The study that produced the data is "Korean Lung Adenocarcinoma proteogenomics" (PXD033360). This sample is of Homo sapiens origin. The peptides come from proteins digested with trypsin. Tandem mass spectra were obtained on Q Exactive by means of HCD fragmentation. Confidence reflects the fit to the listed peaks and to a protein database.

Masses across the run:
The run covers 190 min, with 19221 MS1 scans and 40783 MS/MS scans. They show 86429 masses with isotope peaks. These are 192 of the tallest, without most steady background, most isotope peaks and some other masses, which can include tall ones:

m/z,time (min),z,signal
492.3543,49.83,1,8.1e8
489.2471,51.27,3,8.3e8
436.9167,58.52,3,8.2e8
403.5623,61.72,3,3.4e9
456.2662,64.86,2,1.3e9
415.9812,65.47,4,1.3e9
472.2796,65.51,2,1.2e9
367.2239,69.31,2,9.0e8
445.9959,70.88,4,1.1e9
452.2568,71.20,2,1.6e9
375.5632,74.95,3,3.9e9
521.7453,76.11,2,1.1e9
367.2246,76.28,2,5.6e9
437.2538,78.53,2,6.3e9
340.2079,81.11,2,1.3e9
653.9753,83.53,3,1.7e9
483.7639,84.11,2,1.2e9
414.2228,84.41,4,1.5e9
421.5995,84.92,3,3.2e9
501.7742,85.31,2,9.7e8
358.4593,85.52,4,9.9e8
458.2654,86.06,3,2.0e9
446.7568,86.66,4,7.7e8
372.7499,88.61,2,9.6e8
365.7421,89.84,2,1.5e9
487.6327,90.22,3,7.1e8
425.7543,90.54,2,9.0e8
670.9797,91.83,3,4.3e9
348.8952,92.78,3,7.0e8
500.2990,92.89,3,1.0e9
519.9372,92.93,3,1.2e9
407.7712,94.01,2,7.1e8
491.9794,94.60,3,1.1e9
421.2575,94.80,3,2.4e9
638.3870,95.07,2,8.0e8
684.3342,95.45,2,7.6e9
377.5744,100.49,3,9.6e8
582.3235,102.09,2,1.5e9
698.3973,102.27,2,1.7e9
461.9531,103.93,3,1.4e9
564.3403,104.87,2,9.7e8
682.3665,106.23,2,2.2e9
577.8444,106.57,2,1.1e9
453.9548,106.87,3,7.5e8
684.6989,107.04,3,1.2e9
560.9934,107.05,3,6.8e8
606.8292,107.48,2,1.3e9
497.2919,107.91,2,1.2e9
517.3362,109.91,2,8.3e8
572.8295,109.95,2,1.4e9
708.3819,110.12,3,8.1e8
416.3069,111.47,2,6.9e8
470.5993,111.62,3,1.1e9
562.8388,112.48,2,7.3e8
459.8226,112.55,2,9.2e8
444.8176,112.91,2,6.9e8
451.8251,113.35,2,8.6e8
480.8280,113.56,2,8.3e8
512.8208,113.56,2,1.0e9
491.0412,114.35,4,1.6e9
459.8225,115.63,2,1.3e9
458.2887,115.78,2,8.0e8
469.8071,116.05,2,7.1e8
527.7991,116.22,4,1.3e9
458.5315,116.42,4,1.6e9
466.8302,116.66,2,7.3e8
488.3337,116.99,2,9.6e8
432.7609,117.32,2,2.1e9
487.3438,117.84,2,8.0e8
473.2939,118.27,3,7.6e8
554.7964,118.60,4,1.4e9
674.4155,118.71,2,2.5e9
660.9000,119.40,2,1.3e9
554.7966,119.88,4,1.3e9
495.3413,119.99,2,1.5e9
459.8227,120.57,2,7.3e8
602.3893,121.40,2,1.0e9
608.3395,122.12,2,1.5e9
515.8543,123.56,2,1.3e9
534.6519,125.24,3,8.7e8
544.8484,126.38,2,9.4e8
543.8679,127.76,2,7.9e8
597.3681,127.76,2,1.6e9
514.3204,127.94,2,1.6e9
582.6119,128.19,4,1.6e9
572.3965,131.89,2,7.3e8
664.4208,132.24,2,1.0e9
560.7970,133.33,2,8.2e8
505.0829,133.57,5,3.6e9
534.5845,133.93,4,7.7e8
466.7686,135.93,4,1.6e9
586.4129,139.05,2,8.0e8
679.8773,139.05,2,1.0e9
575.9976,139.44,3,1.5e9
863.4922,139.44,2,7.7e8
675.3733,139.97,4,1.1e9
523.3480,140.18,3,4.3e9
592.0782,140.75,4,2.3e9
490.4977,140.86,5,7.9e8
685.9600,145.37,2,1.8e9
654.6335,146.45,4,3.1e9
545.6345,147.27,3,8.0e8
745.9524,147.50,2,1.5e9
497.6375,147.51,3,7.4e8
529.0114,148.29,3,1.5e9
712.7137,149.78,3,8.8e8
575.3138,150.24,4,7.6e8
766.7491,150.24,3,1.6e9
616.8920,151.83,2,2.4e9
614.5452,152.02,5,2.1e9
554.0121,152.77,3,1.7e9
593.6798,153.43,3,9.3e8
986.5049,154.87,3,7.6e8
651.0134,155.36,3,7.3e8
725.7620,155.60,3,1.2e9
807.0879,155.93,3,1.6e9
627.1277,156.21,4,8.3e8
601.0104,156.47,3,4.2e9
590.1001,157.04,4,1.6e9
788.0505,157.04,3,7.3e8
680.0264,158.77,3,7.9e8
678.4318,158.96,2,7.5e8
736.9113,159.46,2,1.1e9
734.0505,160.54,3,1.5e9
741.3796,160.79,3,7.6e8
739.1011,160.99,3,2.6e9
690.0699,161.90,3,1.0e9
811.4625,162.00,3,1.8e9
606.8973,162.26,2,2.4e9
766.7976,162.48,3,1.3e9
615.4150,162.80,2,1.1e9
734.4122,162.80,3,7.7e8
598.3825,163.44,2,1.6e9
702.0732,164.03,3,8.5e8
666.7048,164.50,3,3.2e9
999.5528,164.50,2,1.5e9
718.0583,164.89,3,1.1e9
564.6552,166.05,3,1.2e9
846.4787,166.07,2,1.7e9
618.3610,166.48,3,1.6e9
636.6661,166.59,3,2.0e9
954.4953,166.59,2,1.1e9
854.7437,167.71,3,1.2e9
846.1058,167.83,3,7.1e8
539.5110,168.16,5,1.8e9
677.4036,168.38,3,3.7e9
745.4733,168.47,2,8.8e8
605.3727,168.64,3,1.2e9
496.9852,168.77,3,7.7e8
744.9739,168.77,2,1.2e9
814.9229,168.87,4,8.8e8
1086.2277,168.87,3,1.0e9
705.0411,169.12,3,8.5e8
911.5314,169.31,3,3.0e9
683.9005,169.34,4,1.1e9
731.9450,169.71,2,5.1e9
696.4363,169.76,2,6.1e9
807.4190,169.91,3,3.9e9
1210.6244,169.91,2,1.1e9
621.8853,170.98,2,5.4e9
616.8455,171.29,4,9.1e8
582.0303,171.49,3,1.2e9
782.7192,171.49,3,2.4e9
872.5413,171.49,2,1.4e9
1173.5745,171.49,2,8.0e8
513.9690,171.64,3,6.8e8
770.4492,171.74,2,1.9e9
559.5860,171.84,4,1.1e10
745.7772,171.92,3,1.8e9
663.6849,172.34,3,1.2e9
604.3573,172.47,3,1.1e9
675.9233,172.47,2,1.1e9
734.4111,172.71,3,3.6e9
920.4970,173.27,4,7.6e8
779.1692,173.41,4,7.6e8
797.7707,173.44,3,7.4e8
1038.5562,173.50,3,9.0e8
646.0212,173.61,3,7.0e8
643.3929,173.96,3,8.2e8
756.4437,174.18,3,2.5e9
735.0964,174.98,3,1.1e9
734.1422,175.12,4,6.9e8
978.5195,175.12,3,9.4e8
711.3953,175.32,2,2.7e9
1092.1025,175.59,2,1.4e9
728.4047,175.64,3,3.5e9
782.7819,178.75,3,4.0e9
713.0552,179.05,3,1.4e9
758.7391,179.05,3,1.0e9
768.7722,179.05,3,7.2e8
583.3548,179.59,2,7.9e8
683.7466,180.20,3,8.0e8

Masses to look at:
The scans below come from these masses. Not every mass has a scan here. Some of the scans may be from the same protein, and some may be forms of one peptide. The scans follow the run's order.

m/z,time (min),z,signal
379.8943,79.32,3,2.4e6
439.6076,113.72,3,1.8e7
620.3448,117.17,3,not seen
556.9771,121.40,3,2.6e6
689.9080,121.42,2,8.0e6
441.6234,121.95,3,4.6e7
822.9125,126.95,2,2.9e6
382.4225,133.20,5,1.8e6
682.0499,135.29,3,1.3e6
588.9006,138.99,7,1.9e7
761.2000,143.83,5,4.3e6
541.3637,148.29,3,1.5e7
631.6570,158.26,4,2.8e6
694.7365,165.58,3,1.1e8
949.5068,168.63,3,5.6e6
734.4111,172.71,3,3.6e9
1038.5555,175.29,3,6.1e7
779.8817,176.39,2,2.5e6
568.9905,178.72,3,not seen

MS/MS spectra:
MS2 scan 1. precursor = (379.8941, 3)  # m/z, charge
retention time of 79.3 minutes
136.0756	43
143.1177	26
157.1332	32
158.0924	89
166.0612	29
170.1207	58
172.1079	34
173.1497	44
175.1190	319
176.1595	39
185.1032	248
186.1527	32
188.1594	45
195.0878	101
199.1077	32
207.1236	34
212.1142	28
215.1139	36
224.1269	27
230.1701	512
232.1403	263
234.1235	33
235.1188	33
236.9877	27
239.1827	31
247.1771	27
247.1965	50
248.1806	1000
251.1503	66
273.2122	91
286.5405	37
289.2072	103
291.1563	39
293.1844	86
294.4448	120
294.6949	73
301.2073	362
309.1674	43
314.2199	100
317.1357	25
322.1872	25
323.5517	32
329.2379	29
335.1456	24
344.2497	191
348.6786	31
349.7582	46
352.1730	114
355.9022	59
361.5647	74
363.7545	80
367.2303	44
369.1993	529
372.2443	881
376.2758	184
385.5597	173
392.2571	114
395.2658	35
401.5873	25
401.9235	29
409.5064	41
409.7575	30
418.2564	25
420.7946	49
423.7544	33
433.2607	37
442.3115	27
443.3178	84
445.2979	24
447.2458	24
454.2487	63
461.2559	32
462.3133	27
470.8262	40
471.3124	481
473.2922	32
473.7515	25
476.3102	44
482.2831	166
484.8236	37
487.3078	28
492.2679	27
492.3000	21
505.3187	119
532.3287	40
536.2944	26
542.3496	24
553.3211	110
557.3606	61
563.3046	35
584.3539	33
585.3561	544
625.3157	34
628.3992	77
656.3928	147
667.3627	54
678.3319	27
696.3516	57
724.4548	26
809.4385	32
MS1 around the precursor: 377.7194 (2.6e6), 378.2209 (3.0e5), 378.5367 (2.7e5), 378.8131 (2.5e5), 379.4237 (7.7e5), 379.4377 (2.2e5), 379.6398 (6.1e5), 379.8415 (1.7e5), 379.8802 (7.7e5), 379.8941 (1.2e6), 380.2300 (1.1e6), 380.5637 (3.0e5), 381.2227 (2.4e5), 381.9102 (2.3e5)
Suggested sequence: [TMT6plex]-AAVNALHGR
Estimated confidence: confident, 99%
Close rivals: nothing close
What each peak is:
mz,ion
158.0924,y1-NH3
175.1190,y1
185.1032,y3^2
195.0878,internal HG
215.1139,y2-NH3
230.1701,tag ion
232.1403,y2
251.1503,internal LH
273.2122,a1
301.2073,b1
322.1872,internal ALH
344.2497,a2
352.1730,y3-NH3
369.1993,y3
372.2443,b2
443.3178,a3
471.3124,b3
482.2831,y4
536.2944,y5-NH3
553.3211,y5
557.3606,a4
585.3561,b4
628.3992,a5
656.3928,b5
667.3627,y6

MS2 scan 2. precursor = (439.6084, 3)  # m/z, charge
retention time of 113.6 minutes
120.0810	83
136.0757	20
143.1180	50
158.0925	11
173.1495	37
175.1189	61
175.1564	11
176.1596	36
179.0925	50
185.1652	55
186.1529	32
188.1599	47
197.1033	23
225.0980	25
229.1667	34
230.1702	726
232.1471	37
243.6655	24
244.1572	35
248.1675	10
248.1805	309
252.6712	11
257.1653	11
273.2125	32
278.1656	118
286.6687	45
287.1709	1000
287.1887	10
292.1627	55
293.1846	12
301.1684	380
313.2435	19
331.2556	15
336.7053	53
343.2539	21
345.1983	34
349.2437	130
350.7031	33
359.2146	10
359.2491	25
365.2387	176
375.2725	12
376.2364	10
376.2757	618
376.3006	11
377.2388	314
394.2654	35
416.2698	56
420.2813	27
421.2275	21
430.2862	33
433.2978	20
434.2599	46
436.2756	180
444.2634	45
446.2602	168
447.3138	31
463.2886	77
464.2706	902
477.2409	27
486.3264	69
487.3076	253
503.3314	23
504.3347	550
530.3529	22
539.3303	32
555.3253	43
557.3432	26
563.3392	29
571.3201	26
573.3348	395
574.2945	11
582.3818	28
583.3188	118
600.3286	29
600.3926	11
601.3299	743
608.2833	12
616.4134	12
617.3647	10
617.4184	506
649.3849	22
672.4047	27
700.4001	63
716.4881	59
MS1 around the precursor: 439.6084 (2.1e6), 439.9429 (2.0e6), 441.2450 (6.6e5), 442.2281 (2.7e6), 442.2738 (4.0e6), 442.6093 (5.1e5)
Suggested sequence: [TMT6plex]-FSHVLQK[TMT6plex]
Estimated confidence: confident, 99%
Close rivals: nothing close
What each peak is:
mz,ion
120.0810,imm F
197.1033,internal SH-CO
225.0980,internal SH
230.1702,tag ion
244.1572,y2-NH3^2
252.6712,y2^2
292.1627,b3-H2O^2
301.1684,b3^2
349.2437,a1
350.7031,b4^2
359.2491,y1-NH3
376.2757,y1
377.2388,b1
436.2756,a2
446.2602,b2-H2O
464.2706,b2
486.3264,y2-H2O
487.3076,y2-NH3
504.3347,y2
573.3348,a3
583.3188,b3-H2O
600.3926,y3-NH3
601.3299,b3
617.4184,y3
672.4047,a4
700.4001,b4
716.4881,y4

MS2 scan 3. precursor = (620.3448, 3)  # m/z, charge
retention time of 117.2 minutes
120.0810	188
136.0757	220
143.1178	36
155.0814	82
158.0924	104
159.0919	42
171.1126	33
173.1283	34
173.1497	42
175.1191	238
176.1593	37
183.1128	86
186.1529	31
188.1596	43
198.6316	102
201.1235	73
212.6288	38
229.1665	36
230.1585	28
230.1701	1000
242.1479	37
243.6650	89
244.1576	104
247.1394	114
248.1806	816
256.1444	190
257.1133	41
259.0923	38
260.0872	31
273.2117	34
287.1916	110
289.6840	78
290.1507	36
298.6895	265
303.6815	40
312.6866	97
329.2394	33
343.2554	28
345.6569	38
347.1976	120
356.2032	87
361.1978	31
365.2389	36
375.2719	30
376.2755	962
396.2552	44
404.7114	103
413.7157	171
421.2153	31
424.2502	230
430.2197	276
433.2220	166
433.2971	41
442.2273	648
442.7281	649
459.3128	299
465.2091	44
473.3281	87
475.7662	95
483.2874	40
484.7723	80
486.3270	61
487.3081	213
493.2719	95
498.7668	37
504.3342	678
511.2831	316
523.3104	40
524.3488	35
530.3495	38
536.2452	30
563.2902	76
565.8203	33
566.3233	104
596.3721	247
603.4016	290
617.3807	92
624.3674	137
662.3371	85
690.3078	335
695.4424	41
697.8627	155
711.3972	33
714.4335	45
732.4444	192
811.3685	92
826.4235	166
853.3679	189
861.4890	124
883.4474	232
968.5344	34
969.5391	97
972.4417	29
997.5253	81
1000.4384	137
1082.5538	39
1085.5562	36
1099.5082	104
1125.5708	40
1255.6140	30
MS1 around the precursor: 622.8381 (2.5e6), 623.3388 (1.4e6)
Suggested sequence: unidentified

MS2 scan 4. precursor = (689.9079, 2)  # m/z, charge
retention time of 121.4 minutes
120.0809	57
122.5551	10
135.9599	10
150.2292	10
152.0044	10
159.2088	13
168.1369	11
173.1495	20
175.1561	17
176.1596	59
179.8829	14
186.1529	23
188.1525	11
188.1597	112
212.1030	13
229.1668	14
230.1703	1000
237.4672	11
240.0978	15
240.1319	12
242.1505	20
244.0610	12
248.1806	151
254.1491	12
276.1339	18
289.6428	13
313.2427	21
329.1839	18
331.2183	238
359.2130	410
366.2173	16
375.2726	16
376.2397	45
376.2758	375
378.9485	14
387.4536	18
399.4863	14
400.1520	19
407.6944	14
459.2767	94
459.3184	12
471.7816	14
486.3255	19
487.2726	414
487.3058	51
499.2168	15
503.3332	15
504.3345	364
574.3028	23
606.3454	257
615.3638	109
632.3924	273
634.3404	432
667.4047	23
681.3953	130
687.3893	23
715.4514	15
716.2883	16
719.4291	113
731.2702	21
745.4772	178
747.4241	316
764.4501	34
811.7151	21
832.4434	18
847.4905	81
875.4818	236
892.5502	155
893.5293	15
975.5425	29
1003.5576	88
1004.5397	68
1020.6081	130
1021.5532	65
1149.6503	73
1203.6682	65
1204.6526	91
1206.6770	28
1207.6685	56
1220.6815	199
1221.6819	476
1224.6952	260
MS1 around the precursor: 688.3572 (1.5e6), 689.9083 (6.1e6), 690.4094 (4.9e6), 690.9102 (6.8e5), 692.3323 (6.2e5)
Suggested sequence: [TMT6plex]-EQFLQQK[TMT6plex]
Estimated confidence: confident, 99%
Close rivals: nothing close
What each peak is:
mz,ion
120.0809,imm F
230.1703,tag ion
242.1505,internal LQ
276.1339,internal QF
331.2183,a1
359.2130,b1
376.2758,y1
459.2767,a2
486.3255,y2-H2O
487.2726,b2
487.3058,y2-NH3
504.3345,y2
606.3454,a3
615.3638,y3-NH3
632.3924,y3
634.3404,b3
681.3953,precursor-NH3^2
719.4291,a4
745.4772,y4
747.4241,b4
847.4905,a5
875.4818,b5
892.5502,y5
1020.6081,y6

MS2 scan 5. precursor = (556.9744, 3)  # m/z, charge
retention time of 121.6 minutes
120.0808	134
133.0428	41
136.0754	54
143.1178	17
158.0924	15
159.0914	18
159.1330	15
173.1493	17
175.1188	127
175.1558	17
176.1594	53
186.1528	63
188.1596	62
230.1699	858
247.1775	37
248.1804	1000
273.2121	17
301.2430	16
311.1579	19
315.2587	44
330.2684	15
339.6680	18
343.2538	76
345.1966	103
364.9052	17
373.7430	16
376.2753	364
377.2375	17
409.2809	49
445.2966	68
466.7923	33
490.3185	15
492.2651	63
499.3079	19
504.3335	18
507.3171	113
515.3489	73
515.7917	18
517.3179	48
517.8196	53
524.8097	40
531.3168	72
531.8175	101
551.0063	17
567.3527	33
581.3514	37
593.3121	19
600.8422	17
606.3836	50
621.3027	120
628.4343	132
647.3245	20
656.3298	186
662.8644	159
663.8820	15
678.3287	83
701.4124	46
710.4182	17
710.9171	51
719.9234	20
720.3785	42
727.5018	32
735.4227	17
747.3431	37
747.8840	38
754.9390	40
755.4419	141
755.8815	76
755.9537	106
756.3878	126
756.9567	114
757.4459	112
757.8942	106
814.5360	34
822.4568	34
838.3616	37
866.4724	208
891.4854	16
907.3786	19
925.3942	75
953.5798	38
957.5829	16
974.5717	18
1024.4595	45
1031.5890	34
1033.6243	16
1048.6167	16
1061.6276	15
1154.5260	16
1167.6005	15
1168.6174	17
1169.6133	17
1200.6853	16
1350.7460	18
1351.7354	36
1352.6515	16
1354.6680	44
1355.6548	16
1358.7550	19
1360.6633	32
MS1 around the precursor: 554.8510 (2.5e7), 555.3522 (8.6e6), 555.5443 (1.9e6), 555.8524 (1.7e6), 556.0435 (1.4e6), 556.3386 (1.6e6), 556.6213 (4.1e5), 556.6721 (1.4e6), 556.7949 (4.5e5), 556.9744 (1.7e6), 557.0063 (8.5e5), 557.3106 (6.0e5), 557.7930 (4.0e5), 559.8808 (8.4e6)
Suggested sequence: [TMT6plex]-DFEGC[Carbamidomethyl]SVLRK[TMT6plex]
Estimated confidence: confident, 99%
Close rivals: nothing close
What each peak is:
mz,ion
120.0808,imm F
133.0428,imm C(cam)
230.1699,tag ion
345.1966,b1
376.2753,y1
492.2651,b2
515.3489,y2-NH3
524.8097,y7^2
593.3121,a3
621.3027,b3
628.4343,y3-NH3
647.3245,b9^2
662.8644,y9^2
678.3287,b4
727.5018,y4-NH3
814.5360,y5-NH3
838.3616,b5
907.3786,b6-H2O
925.3942,b6
974.5717,y6-NH3
1024.4595,b7
1031.5890,y7-NH3
1048.6167,y7

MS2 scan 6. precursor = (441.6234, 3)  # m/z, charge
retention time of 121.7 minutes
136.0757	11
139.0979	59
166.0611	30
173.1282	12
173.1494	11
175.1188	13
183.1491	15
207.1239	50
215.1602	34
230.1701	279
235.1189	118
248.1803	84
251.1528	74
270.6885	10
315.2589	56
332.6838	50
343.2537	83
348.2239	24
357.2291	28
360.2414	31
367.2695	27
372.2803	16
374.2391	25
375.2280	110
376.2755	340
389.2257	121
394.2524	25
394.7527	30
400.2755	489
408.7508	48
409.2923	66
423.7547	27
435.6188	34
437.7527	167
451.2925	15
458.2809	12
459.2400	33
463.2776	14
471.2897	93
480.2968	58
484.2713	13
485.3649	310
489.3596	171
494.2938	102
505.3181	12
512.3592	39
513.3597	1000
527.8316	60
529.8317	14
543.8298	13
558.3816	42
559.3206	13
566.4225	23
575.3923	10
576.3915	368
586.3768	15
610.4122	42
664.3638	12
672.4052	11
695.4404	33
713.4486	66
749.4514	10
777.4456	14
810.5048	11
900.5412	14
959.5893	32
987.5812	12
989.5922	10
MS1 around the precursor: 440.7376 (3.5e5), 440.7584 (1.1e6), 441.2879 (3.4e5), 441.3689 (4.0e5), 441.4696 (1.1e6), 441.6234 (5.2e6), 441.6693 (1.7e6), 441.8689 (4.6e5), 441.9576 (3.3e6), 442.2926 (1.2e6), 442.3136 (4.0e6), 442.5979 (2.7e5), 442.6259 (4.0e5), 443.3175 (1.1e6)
Suggested sequence: [TMT6plex]-IGLPHSIK[TMT6plex]
Estimated confidence: confident, 99%
Close rivals: nothing close
What each peak is:
mz,ion
207.1239,internal PH-CO
230.1701,tag ion
235.1189,internal PH
315.2589,a1
343.2537,b1
348.2239,y4-H2O^2
357.2291,y4^2
372.2803,a2
374.2391,b5^2
376.2755,y1
400.2755,b2
408.7508,b6-H2O^2
435.6188,precursor-H2O^3
485.3649,a3
489.3596,y2
513.3597,b3
558.3816,y3-H2O
576.3915,y3
610.4122,b4
695.4404,y4-H2O
713.4486,y4
810.5048,y5

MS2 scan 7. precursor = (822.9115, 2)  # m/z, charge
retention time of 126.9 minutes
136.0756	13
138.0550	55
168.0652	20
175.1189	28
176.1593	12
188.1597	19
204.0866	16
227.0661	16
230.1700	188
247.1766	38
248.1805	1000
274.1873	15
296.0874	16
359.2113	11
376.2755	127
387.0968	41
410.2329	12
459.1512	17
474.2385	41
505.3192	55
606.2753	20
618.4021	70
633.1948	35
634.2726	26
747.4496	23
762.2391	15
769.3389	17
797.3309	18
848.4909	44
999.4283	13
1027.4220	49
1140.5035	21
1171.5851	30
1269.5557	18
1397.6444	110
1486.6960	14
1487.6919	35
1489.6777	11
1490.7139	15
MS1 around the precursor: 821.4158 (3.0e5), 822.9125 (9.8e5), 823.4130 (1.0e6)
Suggested sequence: [TMT6plex]-ESGM[Oxidation]TM[Oxidation]EELK[TMT6plex]
Estimated confidence: unlikely, 20%
Close rivals: [TMT6plex]-ESGM[Oxidation]TM[Oxidation]ELEK[TMT6plex] - unlikely, 10%; other - likely, 70%
What each peak is, assuming the first:
mz,ion
230.1700,tag ion
359.2113,b1
376.2755,y1
618.4021,y3
747.4496,y4
999.4283,a7
1027.4220,b7
1269.5557,b9

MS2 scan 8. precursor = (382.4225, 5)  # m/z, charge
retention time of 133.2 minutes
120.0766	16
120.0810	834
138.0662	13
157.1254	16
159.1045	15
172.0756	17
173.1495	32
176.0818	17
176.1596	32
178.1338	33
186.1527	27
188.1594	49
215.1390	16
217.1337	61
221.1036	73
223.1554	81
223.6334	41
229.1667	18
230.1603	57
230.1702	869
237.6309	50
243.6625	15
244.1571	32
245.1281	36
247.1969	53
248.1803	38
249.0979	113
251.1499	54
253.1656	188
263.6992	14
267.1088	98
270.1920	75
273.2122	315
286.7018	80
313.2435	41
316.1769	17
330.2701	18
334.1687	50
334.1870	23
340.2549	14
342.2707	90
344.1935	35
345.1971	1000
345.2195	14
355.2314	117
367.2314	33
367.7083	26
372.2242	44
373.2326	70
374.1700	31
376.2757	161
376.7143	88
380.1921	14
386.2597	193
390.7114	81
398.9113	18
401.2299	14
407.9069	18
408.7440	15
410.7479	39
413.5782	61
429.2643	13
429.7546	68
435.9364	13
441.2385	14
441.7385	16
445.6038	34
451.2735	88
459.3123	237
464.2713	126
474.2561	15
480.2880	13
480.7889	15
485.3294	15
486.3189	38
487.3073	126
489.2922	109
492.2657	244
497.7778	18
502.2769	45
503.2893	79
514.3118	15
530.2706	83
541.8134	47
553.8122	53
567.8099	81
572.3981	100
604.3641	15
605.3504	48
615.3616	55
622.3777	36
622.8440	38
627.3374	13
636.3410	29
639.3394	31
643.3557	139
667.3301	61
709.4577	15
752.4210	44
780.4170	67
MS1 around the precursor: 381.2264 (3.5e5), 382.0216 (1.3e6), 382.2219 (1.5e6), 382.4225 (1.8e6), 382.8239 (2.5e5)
Suggested sequence: [TMT6plex]-DFLRPFEHIM[Oxidation]K[TMT6plex] as its M+1 isotope
Estimated confidence: probable, 90%
Close rivals: nothing close
What each peak is:
mz,ion
120.0810,imm F
230.1702,tag ion
345.1971,b1
372.2242,b4-H2O^2
374.1700,internal PFE
376.2757,y1
380.1921,internal EHI
401.2299,internal RPF
429.7546,b5^2
459.3123,y2-CH4SO
464.2713,a2
474.2561,b2-H2O
492.2657,b2
503.2893,b6^2
514.3118,internal FLRP
530.2706,internal RPFE
567.8099,b7^2
572.3981,y3-CH4SO
605.3504,b3
627.3374,b8-H2O^2
636.3410,b8^2
643.3557,y8-NH3^2
709.4577,y4-CH4SO

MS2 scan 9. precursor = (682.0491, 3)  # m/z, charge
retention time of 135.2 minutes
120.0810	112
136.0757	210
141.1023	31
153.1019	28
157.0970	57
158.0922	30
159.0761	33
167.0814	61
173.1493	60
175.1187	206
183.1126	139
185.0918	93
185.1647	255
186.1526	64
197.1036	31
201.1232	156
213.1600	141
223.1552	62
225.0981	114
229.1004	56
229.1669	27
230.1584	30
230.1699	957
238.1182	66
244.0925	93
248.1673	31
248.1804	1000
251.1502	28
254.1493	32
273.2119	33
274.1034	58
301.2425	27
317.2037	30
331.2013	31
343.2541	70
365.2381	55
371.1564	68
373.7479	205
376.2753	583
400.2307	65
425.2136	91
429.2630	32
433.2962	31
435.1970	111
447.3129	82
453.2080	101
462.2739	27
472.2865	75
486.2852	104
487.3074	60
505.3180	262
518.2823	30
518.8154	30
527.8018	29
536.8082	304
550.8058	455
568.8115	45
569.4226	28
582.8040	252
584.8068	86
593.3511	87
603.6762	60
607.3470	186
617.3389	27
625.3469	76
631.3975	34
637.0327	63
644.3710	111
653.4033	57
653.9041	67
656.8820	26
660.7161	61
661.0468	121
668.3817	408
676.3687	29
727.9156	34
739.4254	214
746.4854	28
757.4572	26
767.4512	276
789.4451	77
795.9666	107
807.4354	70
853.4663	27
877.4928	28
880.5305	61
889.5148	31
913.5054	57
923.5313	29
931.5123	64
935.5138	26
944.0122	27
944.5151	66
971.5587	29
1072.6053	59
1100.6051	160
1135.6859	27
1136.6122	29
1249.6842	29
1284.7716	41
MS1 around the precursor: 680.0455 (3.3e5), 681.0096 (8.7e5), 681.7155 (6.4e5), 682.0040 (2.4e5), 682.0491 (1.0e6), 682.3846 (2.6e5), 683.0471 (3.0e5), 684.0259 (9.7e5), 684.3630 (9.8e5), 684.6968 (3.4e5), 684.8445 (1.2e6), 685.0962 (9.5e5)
Suggested sequence: [TMT6plex]-RFQIM[Oxidation]NEIVYEK[TMT6plex]
Estimated confidence: confident, 99%
Close rivals: nothing close
What each peak is:
mz,ion
120.0810,imm F
136.0757,imm Y
230.1699,tag ion
331.2013,b3^2
376.2753,y1
487.3074,y2-H2O
505.3180,y2
518.2823,b6^2
582.8040,b7^2
644.3710,b3-NH3
660.7161,precursor-CH4SO^3
661.0468,precursor-CH4SO^3 iso1
668.3817,y3
676.3687,precursor-NH3^3
757.4572,b4-NH3
767.4512,y4
880.5305,y5
971.5587,b6-CH4SO
1100.6051,b7-CH4SO

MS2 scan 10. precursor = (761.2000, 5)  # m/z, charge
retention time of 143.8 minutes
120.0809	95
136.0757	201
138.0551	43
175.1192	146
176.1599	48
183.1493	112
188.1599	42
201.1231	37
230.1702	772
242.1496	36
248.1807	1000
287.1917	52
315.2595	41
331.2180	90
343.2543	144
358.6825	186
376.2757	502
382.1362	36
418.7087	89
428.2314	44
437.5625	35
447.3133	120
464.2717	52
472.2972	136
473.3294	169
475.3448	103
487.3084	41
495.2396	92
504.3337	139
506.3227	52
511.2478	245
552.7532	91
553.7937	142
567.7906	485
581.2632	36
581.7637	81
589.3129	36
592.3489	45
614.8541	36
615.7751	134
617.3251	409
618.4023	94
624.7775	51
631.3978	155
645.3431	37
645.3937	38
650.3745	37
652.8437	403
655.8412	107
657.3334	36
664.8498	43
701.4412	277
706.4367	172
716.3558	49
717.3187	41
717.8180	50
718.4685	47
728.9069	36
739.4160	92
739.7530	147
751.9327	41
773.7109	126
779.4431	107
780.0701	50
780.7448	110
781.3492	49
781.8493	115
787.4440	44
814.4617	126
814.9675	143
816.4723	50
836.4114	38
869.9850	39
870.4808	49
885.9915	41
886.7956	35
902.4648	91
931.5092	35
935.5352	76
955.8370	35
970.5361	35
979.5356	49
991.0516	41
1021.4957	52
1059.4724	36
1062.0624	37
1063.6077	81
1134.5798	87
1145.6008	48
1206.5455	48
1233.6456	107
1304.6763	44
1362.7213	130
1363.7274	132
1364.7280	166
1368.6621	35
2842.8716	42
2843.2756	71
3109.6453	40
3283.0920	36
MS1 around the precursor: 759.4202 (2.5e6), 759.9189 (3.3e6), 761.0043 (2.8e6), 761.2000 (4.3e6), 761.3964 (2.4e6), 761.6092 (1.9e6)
Suggested sequence: unidentified

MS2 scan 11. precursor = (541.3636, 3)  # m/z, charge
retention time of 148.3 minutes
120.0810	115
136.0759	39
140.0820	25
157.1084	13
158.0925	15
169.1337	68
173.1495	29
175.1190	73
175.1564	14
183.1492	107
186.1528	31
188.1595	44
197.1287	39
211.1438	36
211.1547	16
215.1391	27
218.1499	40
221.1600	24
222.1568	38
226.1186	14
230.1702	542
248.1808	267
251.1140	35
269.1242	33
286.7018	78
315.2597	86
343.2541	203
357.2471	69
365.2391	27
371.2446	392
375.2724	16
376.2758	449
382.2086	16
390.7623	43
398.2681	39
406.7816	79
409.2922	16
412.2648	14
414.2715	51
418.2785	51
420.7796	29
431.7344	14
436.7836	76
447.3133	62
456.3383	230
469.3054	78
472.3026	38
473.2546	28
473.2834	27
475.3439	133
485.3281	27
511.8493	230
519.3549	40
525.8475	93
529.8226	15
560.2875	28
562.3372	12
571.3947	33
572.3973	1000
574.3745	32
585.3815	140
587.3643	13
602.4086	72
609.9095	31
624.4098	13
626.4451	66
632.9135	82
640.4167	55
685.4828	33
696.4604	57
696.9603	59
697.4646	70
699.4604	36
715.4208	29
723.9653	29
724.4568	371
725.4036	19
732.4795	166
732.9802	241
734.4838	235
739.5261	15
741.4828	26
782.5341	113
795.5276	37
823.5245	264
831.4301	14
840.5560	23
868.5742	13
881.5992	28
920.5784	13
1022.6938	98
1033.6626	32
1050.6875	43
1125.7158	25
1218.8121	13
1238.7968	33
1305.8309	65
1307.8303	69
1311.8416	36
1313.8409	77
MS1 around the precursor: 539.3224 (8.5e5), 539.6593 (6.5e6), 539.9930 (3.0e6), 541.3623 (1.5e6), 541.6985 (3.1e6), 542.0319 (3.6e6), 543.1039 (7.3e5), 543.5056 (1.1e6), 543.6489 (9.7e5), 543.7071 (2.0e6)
Suggested sequence: [TMT6plex]-LLERVPIPVK[TMT6plex]
Estimated confidence: confident, 99%
Close rivals: nothing close
What each peak is:
mz,ion
169.1337,internal VP-CO
183.1492,internal PI-CO
197.1287,internal VP
211.1438,internal PI
230.1702,tag ion
286.7018,y3^2
315.2597,a1
343.2541,b1
371.2446,b4^2
376.2758,y1
412.2648,b5-NH3^2
420.7796,b5^2
456.3383,b2
469.3054,b6^2
475.3439,y2
519.3549,y7^2
525.8475,b7^2
572.3973,y3
574.3745,b8^2
585.3815,b3
640.4167,y9^2
685.4828,y4
724.4568,b4-NH3
741.4828,b4
782.5341,y5
823.5245,b5-NH3
840.5560,b5
881.5992,y6
920.5784,b6-NH3
1022.6938,a7
1033.6626,b7-NH3
1050.6875,b7

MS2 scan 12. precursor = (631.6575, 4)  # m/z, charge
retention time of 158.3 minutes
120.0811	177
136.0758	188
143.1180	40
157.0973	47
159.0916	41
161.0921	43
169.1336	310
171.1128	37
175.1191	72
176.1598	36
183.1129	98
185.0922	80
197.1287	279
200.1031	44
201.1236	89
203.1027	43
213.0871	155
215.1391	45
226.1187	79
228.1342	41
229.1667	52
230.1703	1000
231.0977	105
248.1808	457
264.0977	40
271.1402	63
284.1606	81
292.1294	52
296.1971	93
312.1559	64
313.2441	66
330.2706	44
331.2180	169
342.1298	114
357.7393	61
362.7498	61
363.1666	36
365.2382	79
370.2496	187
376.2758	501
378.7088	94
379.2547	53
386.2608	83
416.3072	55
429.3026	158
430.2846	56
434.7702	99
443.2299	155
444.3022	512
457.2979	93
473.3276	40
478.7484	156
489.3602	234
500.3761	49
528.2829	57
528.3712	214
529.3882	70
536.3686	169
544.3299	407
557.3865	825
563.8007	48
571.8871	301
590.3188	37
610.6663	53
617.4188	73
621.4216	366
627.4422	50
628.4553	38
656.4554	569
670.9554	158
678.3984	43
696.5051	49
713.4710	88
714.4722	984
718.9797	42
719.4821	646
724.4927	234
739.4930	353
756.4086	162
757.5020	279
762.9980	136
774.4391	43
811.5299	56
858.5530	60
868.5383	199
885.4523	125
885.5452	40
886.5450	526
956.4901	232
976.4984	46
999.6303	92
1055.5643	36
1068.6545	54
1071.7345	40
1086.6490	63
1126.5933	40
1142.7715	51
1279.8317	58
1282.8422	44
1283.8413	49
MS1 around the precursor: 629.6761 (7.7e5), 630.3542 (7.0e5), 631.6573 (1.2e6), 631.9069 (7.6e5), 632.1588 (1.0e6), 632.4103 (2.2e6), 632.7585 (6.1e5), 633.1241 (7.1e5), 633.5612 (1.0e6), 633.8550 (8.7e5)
Suggested sequence: [TMT6plex]-TIIVTELSPVVAK[TMT6plex]PQIK[TMT6plex]
Estimated confidence: confident, 99%
Close rivals: nothing close
What each peak is:
mz,ion
143.1180,internal VA-CO
157.0973,internal SP-CO
169.1336,internal PV-CO
171.1128,internal VA
183.1129,internal VT-H2O
185.0922,internal SP
197.1287,internal PV
201.1236,internal VT
203.1027,internal TE-CO
213.0871,internal TE-H2O
226.1187,internal PQ
230.1703,tag ion
231.0977,internal TE
284.1606,internal SPV
296.1971,internal PVV
331.2180,b1
357.7393,y4^2
376.2758,y1
416.3072,a2
429.3026,internal AK[TMT6plex]
444.3022,b2
489.3602,y2
528.3712,internal VAK[TMT6plex]
529.3882,a3
536.3686,y5^2
557.3865,b3
571.8871,y6^2
617.4188,y3
621.4216,y7^2
627.4422,internal VVAK[TMT6plex]
628.4553,a4
656.4554,b4
670.9554,y8^2
714.4722,y4
719.4821,y9^2
724.4927,internal PVVAK[TMT6plex]
739.4930,b5-H2O
757.5020,b5
762.9980,y10^2
858.5530,a6
868.5383,b6-H2O
886.5450,b6
999.6303,b7
1068.6545,b8-H2O
1071.7345,y5
1142.7715,y6

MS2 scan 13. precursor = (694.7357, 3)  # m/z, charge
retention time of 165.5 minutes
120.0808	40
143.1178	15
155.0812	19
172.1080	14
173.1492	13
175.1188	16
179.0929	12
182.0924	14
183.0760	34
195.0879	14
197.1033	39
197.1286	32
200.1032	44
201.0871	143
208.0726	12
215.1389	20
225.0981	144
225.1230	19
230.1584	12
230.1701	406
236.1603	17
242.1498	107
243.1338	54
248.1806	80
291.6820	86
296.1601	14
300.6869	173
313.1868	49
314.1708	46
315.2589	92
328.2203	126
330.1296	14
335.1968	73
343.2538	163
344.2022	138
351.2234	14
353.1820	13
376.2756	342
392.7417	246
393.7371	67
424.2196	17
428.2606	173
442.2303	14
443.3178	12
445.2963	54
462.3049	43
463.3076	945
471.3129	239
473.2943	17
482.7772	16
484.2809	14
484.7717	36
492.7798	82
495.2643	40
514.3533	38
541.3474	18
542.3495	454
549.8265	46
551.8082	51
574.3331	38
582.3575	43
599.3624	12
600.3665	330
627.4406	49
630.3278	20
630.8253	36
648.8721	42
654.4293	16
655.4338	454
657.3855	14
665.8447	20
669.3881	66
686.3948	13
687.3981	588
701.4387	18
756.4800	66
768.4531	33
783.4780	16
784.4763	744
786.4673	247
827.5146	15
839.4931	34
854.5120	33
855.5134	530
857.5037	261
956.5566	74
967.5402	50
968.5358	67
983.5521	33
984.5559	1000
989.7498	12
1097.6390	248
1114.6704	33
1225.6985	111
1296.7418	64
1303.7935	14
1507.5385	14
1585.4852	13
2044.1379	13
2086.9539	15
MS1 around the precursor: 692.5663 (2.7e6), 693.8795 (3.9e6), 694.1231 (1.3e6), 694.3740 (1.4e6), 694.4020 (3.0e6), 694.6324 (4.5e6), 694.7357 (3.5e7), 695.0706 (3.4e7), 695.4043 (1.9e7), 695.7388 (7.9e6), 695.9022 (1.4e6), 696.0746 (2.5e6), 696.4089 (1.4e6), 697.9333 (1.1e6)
Suggested sequence: [TMT6plex]-IQALEAELQAVSHSK[TMT6plex]
Estimated confidence: confident, 99%
Close rivals: nothing close
What each peak is:
mz,ion
172.1080,internal QA-CO
183.0760,internal EA-H2O
197.1033,internal SH-CO
200.1032,internal QA
201.0871,internal EA
215.1389,internal LE-CO
225.0981,internal SH
225.1230,internal LE-H2O
230.1701,tag ion
242.1498,internal LQ
243.1338,internal LE
291.6820,y3-H2O^2
296.1601,internal ALE-H2O
300.6869,y3^2
313.1868,internal QAL
314.1708,internal ALE
315.2589,a1
330.1296,internal EAE
335.1968,y4-H2O^2
343.2538,b1
344.2022,y4^2
376.2756,y1
393.7371,y5^2
442.2303,internal QALE
443.3178,a2
445.2963,y2-H2O
463.3076,y2
471.3129,b2
484.2809,y7-H2O^2
484.7717,y7-NH3^2
514.3533,a3
542.3495,b3
549.8265,y8^2
582.3575,y3-H2O
600.3665,y3
627.4406,a4
655.4338,b4
669.3881,y4-H2O
687.3981,y4
756.4800,a5
768.4531,y5-H2O
784.4763,b5
786.4673,y5
827.5146,a6
839.4931,y6-H2O
855.5134,b6
857.5037,y6
956.5566,a7
968.5358,y7-NH3
984.5559,b7
1097.6390,b8
1225.6985,b9
1296.7418,b10

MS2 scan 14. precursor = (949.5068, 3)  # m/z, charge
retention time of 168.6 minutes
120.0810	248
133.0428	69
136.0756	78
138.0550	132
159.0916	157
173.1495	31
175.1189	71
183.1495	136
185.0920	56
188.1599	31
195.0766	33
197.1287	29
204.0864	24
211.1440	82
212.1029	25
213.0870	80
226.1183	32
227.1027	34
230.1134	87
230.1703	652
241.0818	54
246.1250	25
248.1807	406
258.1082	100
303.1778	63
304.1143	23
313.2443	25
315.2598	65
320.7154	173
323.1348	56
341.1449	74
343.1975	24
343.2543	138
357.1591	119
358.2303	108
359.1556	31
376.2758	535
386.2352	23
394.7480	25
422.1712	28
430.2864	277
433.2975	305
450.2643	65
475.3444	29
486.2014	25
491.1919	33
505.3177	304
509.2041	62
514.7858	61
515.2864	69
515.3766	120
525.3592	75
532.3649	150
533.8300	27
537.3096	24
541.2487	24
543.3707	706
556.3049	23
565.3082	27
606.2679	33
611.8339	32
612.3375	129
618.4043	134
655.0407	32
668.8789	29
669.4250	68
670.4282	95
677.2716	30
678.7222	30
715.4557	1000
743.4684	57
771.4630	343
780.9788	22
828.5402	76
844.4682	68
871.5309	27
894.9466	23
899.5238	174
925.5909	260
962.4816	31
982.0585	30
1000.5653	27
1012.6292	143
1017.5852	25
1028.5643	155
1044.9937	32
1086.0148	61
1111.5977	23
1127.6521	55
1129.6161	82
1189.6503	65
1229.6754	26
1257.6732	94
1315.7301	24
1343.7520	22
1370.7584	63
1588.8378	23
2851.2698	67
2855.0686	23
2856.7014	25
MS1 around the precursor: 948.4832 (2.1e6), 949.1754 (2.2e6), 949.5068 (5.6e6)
Suggested sequence: [TMT6plex]-LSLPMQETQLC[Carbamidomethyl]STDSPLPLEK[TMT6plex] as its M+1 isotope
Estimated confidence: confident, 99%
Close rivals: nothing close
What each peak is:
mz,ion
133.0428,imm C(cam)
183.1495,internal LP-CO
185.0920,internal SP
211.1440,internal LP
212.1029,internal TQ-H2O
230.1134,internal TQ
230.1703,tag ion
258.1082,internal QE
304.1143,internal STD
315.2598,a1
341.1449,internal QET-H2O
343.1975,internal TQL
343.2543,b1
357.1591,internal PMQ
358.2303,y4^2
359.1556,internal QET
376.2758,y1
430.2864,b2
486.2014,internal PMQE
505.3177,y2
515.3766,a3
525.3592,b3-H2O
543.3707,b3
618.4043,y3
715.4557,y4
743.4684,a5
771.4630,b5
828.5402,y5
871.5309,a6
899.5238,b6
925.5909,y6
1000.5653,a7
1012.6292,y7
1028.5643,b7
1111.5977,b8-H2O
1127.6521,y8
1129.6161,b8
1229.6754,a9
1257.6732,b9
1315.7301,y10
1370.7584,b10
1588.8378,y12

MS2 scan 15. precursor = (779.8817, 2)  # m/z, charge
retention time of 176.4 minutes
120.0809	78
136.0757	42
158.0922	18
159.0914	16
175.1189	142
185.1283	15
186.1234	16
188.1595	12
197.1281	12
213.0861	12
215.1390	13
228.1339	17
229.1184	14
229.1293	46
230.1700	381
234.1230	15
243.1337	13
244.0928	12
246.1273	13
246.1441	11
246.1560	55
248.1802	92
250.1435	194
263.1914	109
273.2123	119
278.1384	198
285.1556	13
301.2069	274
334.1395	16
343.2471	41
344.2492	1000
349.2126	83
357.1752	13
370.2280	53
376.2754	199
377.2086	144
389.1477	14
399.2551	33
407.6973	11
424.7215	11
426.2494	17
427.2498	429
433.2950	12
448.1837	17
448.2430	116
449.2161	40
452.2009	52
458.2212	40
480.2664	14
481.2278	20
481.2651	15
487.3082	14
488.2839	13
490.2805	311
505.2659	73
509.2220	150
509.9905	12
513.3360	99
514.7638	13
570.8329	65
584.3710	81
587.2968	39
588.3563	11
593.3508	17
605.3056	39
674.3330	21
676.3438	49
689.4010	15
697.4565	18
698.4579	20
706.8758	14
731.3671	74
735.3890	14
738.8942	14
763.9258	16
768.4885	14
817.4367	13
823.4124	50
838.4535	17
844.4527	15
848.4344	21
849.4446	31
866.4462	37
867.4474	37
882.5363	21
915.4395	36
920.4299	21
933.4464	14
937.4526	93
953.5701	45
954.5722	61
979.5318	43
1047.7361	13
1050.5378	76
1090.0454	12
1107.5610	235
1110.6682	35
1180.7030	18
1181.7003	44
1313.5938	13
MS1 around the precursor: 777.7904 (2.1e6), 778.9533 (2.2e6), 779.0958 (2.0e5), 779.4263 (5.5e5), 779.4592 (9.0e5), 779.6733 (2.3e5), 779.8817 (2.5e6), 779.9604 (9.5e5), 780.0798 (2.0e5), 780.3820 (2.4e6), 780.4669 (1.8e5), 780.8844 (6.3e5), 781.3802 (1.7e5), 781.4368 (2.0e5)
Suggested sequence: [TMT6plex]-AC[Trioxidation]GLNFADLMAR
Estimated confidence: probable, 90%
Close rivals: nothing close
What each peak is:
mz,ion
120.0809,imm F
158.0922,y1-NH3
175.1189,y1
229.1293,y2-NH3
230.1700,tag ion
246.1560,y2
273.2123,a1
285.1556,internal GLN
301.2069,b1
334.1395,internal FAD
448.1837,internal NFAD
452.2009,b2
481.2278,a3
490.2805,y4
509.2220,b3
587.2968,y5-H2O
605.3056,y5
676.3438,y6
823.4124,y7
920.4299,y8-NH3
937.4526,y8
1050.5378,y9
1107.5610,y10
1313.5938,b10

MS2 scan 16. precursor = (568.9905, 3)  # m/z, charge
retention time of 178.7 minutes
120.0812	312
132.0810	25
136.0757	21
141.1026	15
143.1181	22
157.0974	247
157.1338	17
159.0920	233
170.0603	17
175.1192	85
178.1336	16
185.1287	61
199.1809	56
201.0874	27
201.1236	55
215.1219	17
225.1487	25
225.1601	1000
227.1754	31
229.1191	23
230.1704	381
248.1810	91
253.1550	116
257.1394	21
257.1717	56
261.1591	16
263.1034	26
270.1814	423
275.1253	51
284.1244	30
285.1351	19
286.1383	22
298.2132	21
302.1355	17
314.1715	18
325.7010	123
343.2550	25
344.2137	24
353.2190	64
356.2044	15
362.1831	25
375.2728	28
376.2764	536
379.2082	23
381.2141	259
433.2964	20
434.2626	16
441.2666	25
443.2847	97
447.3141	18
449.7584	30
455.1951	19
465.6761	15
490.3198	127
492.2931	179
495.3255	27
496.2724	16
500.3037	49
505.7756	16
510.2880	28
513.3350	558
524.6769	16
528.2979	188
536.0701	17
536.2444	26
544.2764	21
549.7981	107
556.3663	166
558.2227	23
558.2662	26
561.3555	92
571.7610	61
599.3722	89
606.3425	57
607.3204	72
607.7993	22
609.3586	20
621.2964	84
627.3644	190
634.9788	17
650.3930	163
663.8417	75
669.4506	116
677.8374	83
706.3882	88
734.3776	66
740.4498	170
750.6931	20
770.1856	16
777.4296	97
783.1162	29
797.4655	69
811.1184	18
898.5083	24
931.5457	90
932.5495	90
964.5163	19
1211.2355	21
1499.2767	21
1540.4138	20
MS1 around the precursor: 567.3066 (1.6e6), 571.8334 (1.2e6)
Suggested sequence: [TMT6plex]-PNSVLWAVDLFGR as its M+2 isotope
Estimated confidence: confident, 99%
Close rivals: nothing close
What each peak is:
mz,ion
120.0812,imm F
159.0920,imm W
175.1192,y1
230.1704,tag ion
286.1383,internal AVD
362.1831,y3-NH3
379.2082,y3
441.2666,b2
492.2931,y4
500.3037,a3
510.2880,b3-H2O
528.2979,b3
599.3722,a4
607.3204,y5
609.3586,b4-H2O
627.3644,b4
706.3882,y6
740.4498,b5
777.4296,y7

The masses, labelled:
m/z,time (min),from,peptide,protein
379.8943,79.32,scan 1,[TMT6plex]-AAVNALHGR,RBM39
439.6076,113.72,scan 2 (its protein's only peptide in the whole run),[TMT6plex]-FSHVLQK[TMT6plex],ARFGEF2 (rests on one peptide)
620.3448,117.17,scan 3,unlabelled,-
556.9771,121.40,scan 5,[TMT6plex]-DFEGC[Carbamidomethyl]SVLRK[TMT6plex],PTPN23
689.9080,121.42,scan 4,[TMT6plex]-EQFLQQK[TMT6plex],GOLGA3
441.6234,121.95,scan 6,[TMT6plex]-IGLPHSIK[TMT6plex],RBM39
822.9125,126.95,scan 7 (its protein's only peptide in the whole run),[TMT6plex]-ESGM[Oxidation]TM[Oxidation]EELK[TMT6plex] (only a guess),"C4BPB, if the peptide is right (rests on one peptide)"
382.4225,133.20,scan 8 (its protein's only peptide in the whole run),[TMT6plex]-DFLRPFEHIM[Oxidation]K[TMT6plex] as its M+1 isotope,ARFGEF2 (or a close relative) (rests on one peptide)
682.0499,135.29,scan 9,[TMT6plex]-RFQIM[Oxidation]NEIVYEK[TMT6plex],SNRNP200
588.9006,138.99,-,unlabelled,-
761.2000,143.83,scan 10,unlabelled,-
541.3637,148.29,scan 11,[TMT6plex]-LLERVPIPVK[TMT6plex],SNRNP200
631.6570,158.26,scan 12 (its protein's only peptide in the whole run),[TMT6plex]-TIIVTELSPVVAK[TMT6plex]PQIK[TMT6plex],CEACAM1 (rests on one peptide)
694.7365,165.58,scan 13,[TMT6plex]-IQALEAELQAVSHSK[TMT6plex],GOLGA3
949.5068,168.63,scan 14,[TMT6plex]-LSLPMQETQLC[Carbamidomethyl]STDSPLPLEK[TMT6plex] as its M+1 isotope,GOLGA3
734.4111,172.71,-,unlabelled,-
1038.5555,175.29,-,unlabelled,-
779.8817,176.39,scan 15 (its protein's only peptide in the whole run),[TMT6plex]-AC[Trioxidation]GLNFADLMAR,VAT1 (rests on one peptide)
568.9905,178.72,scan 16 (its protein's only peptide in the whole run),[TMT6plex]-PNSVLWAVDLFGR as its M+2 isotope,TECPR1 (rests on one peptide)

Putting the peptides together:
- Scans 1 and 6: 2 peptides of RNA-binding protein 39 (RBM39, Q14498). These scans cover residues 112-119 and 486-494 of its 530 residues.
- Scans 2 and 8: 2 peptides of Brefeldin A-inhibited guanine nucleotide-exchange protein 2 (ARFGEF2, Q9Y6D5). These scans cover residues 366-372 and 1182-1192 of its 1785 residues. 1 of the peptides could also come from a close relative.
- Scans 4, 13 and 14: 3 peptides of Golgin subfamily A member 3 (GOLGA3, Q08378). These scans cover residues 126-146, 843-849 and 1044-1058 of its 1498 residues.
- Scans 9 and 11: 2 peptides of U5 small nuclear ribonucleoprotein 200 kDa helicase (SNRNP200, O75643). These scans cover residues 700-711 and 1040-1049 of its 2136 residues.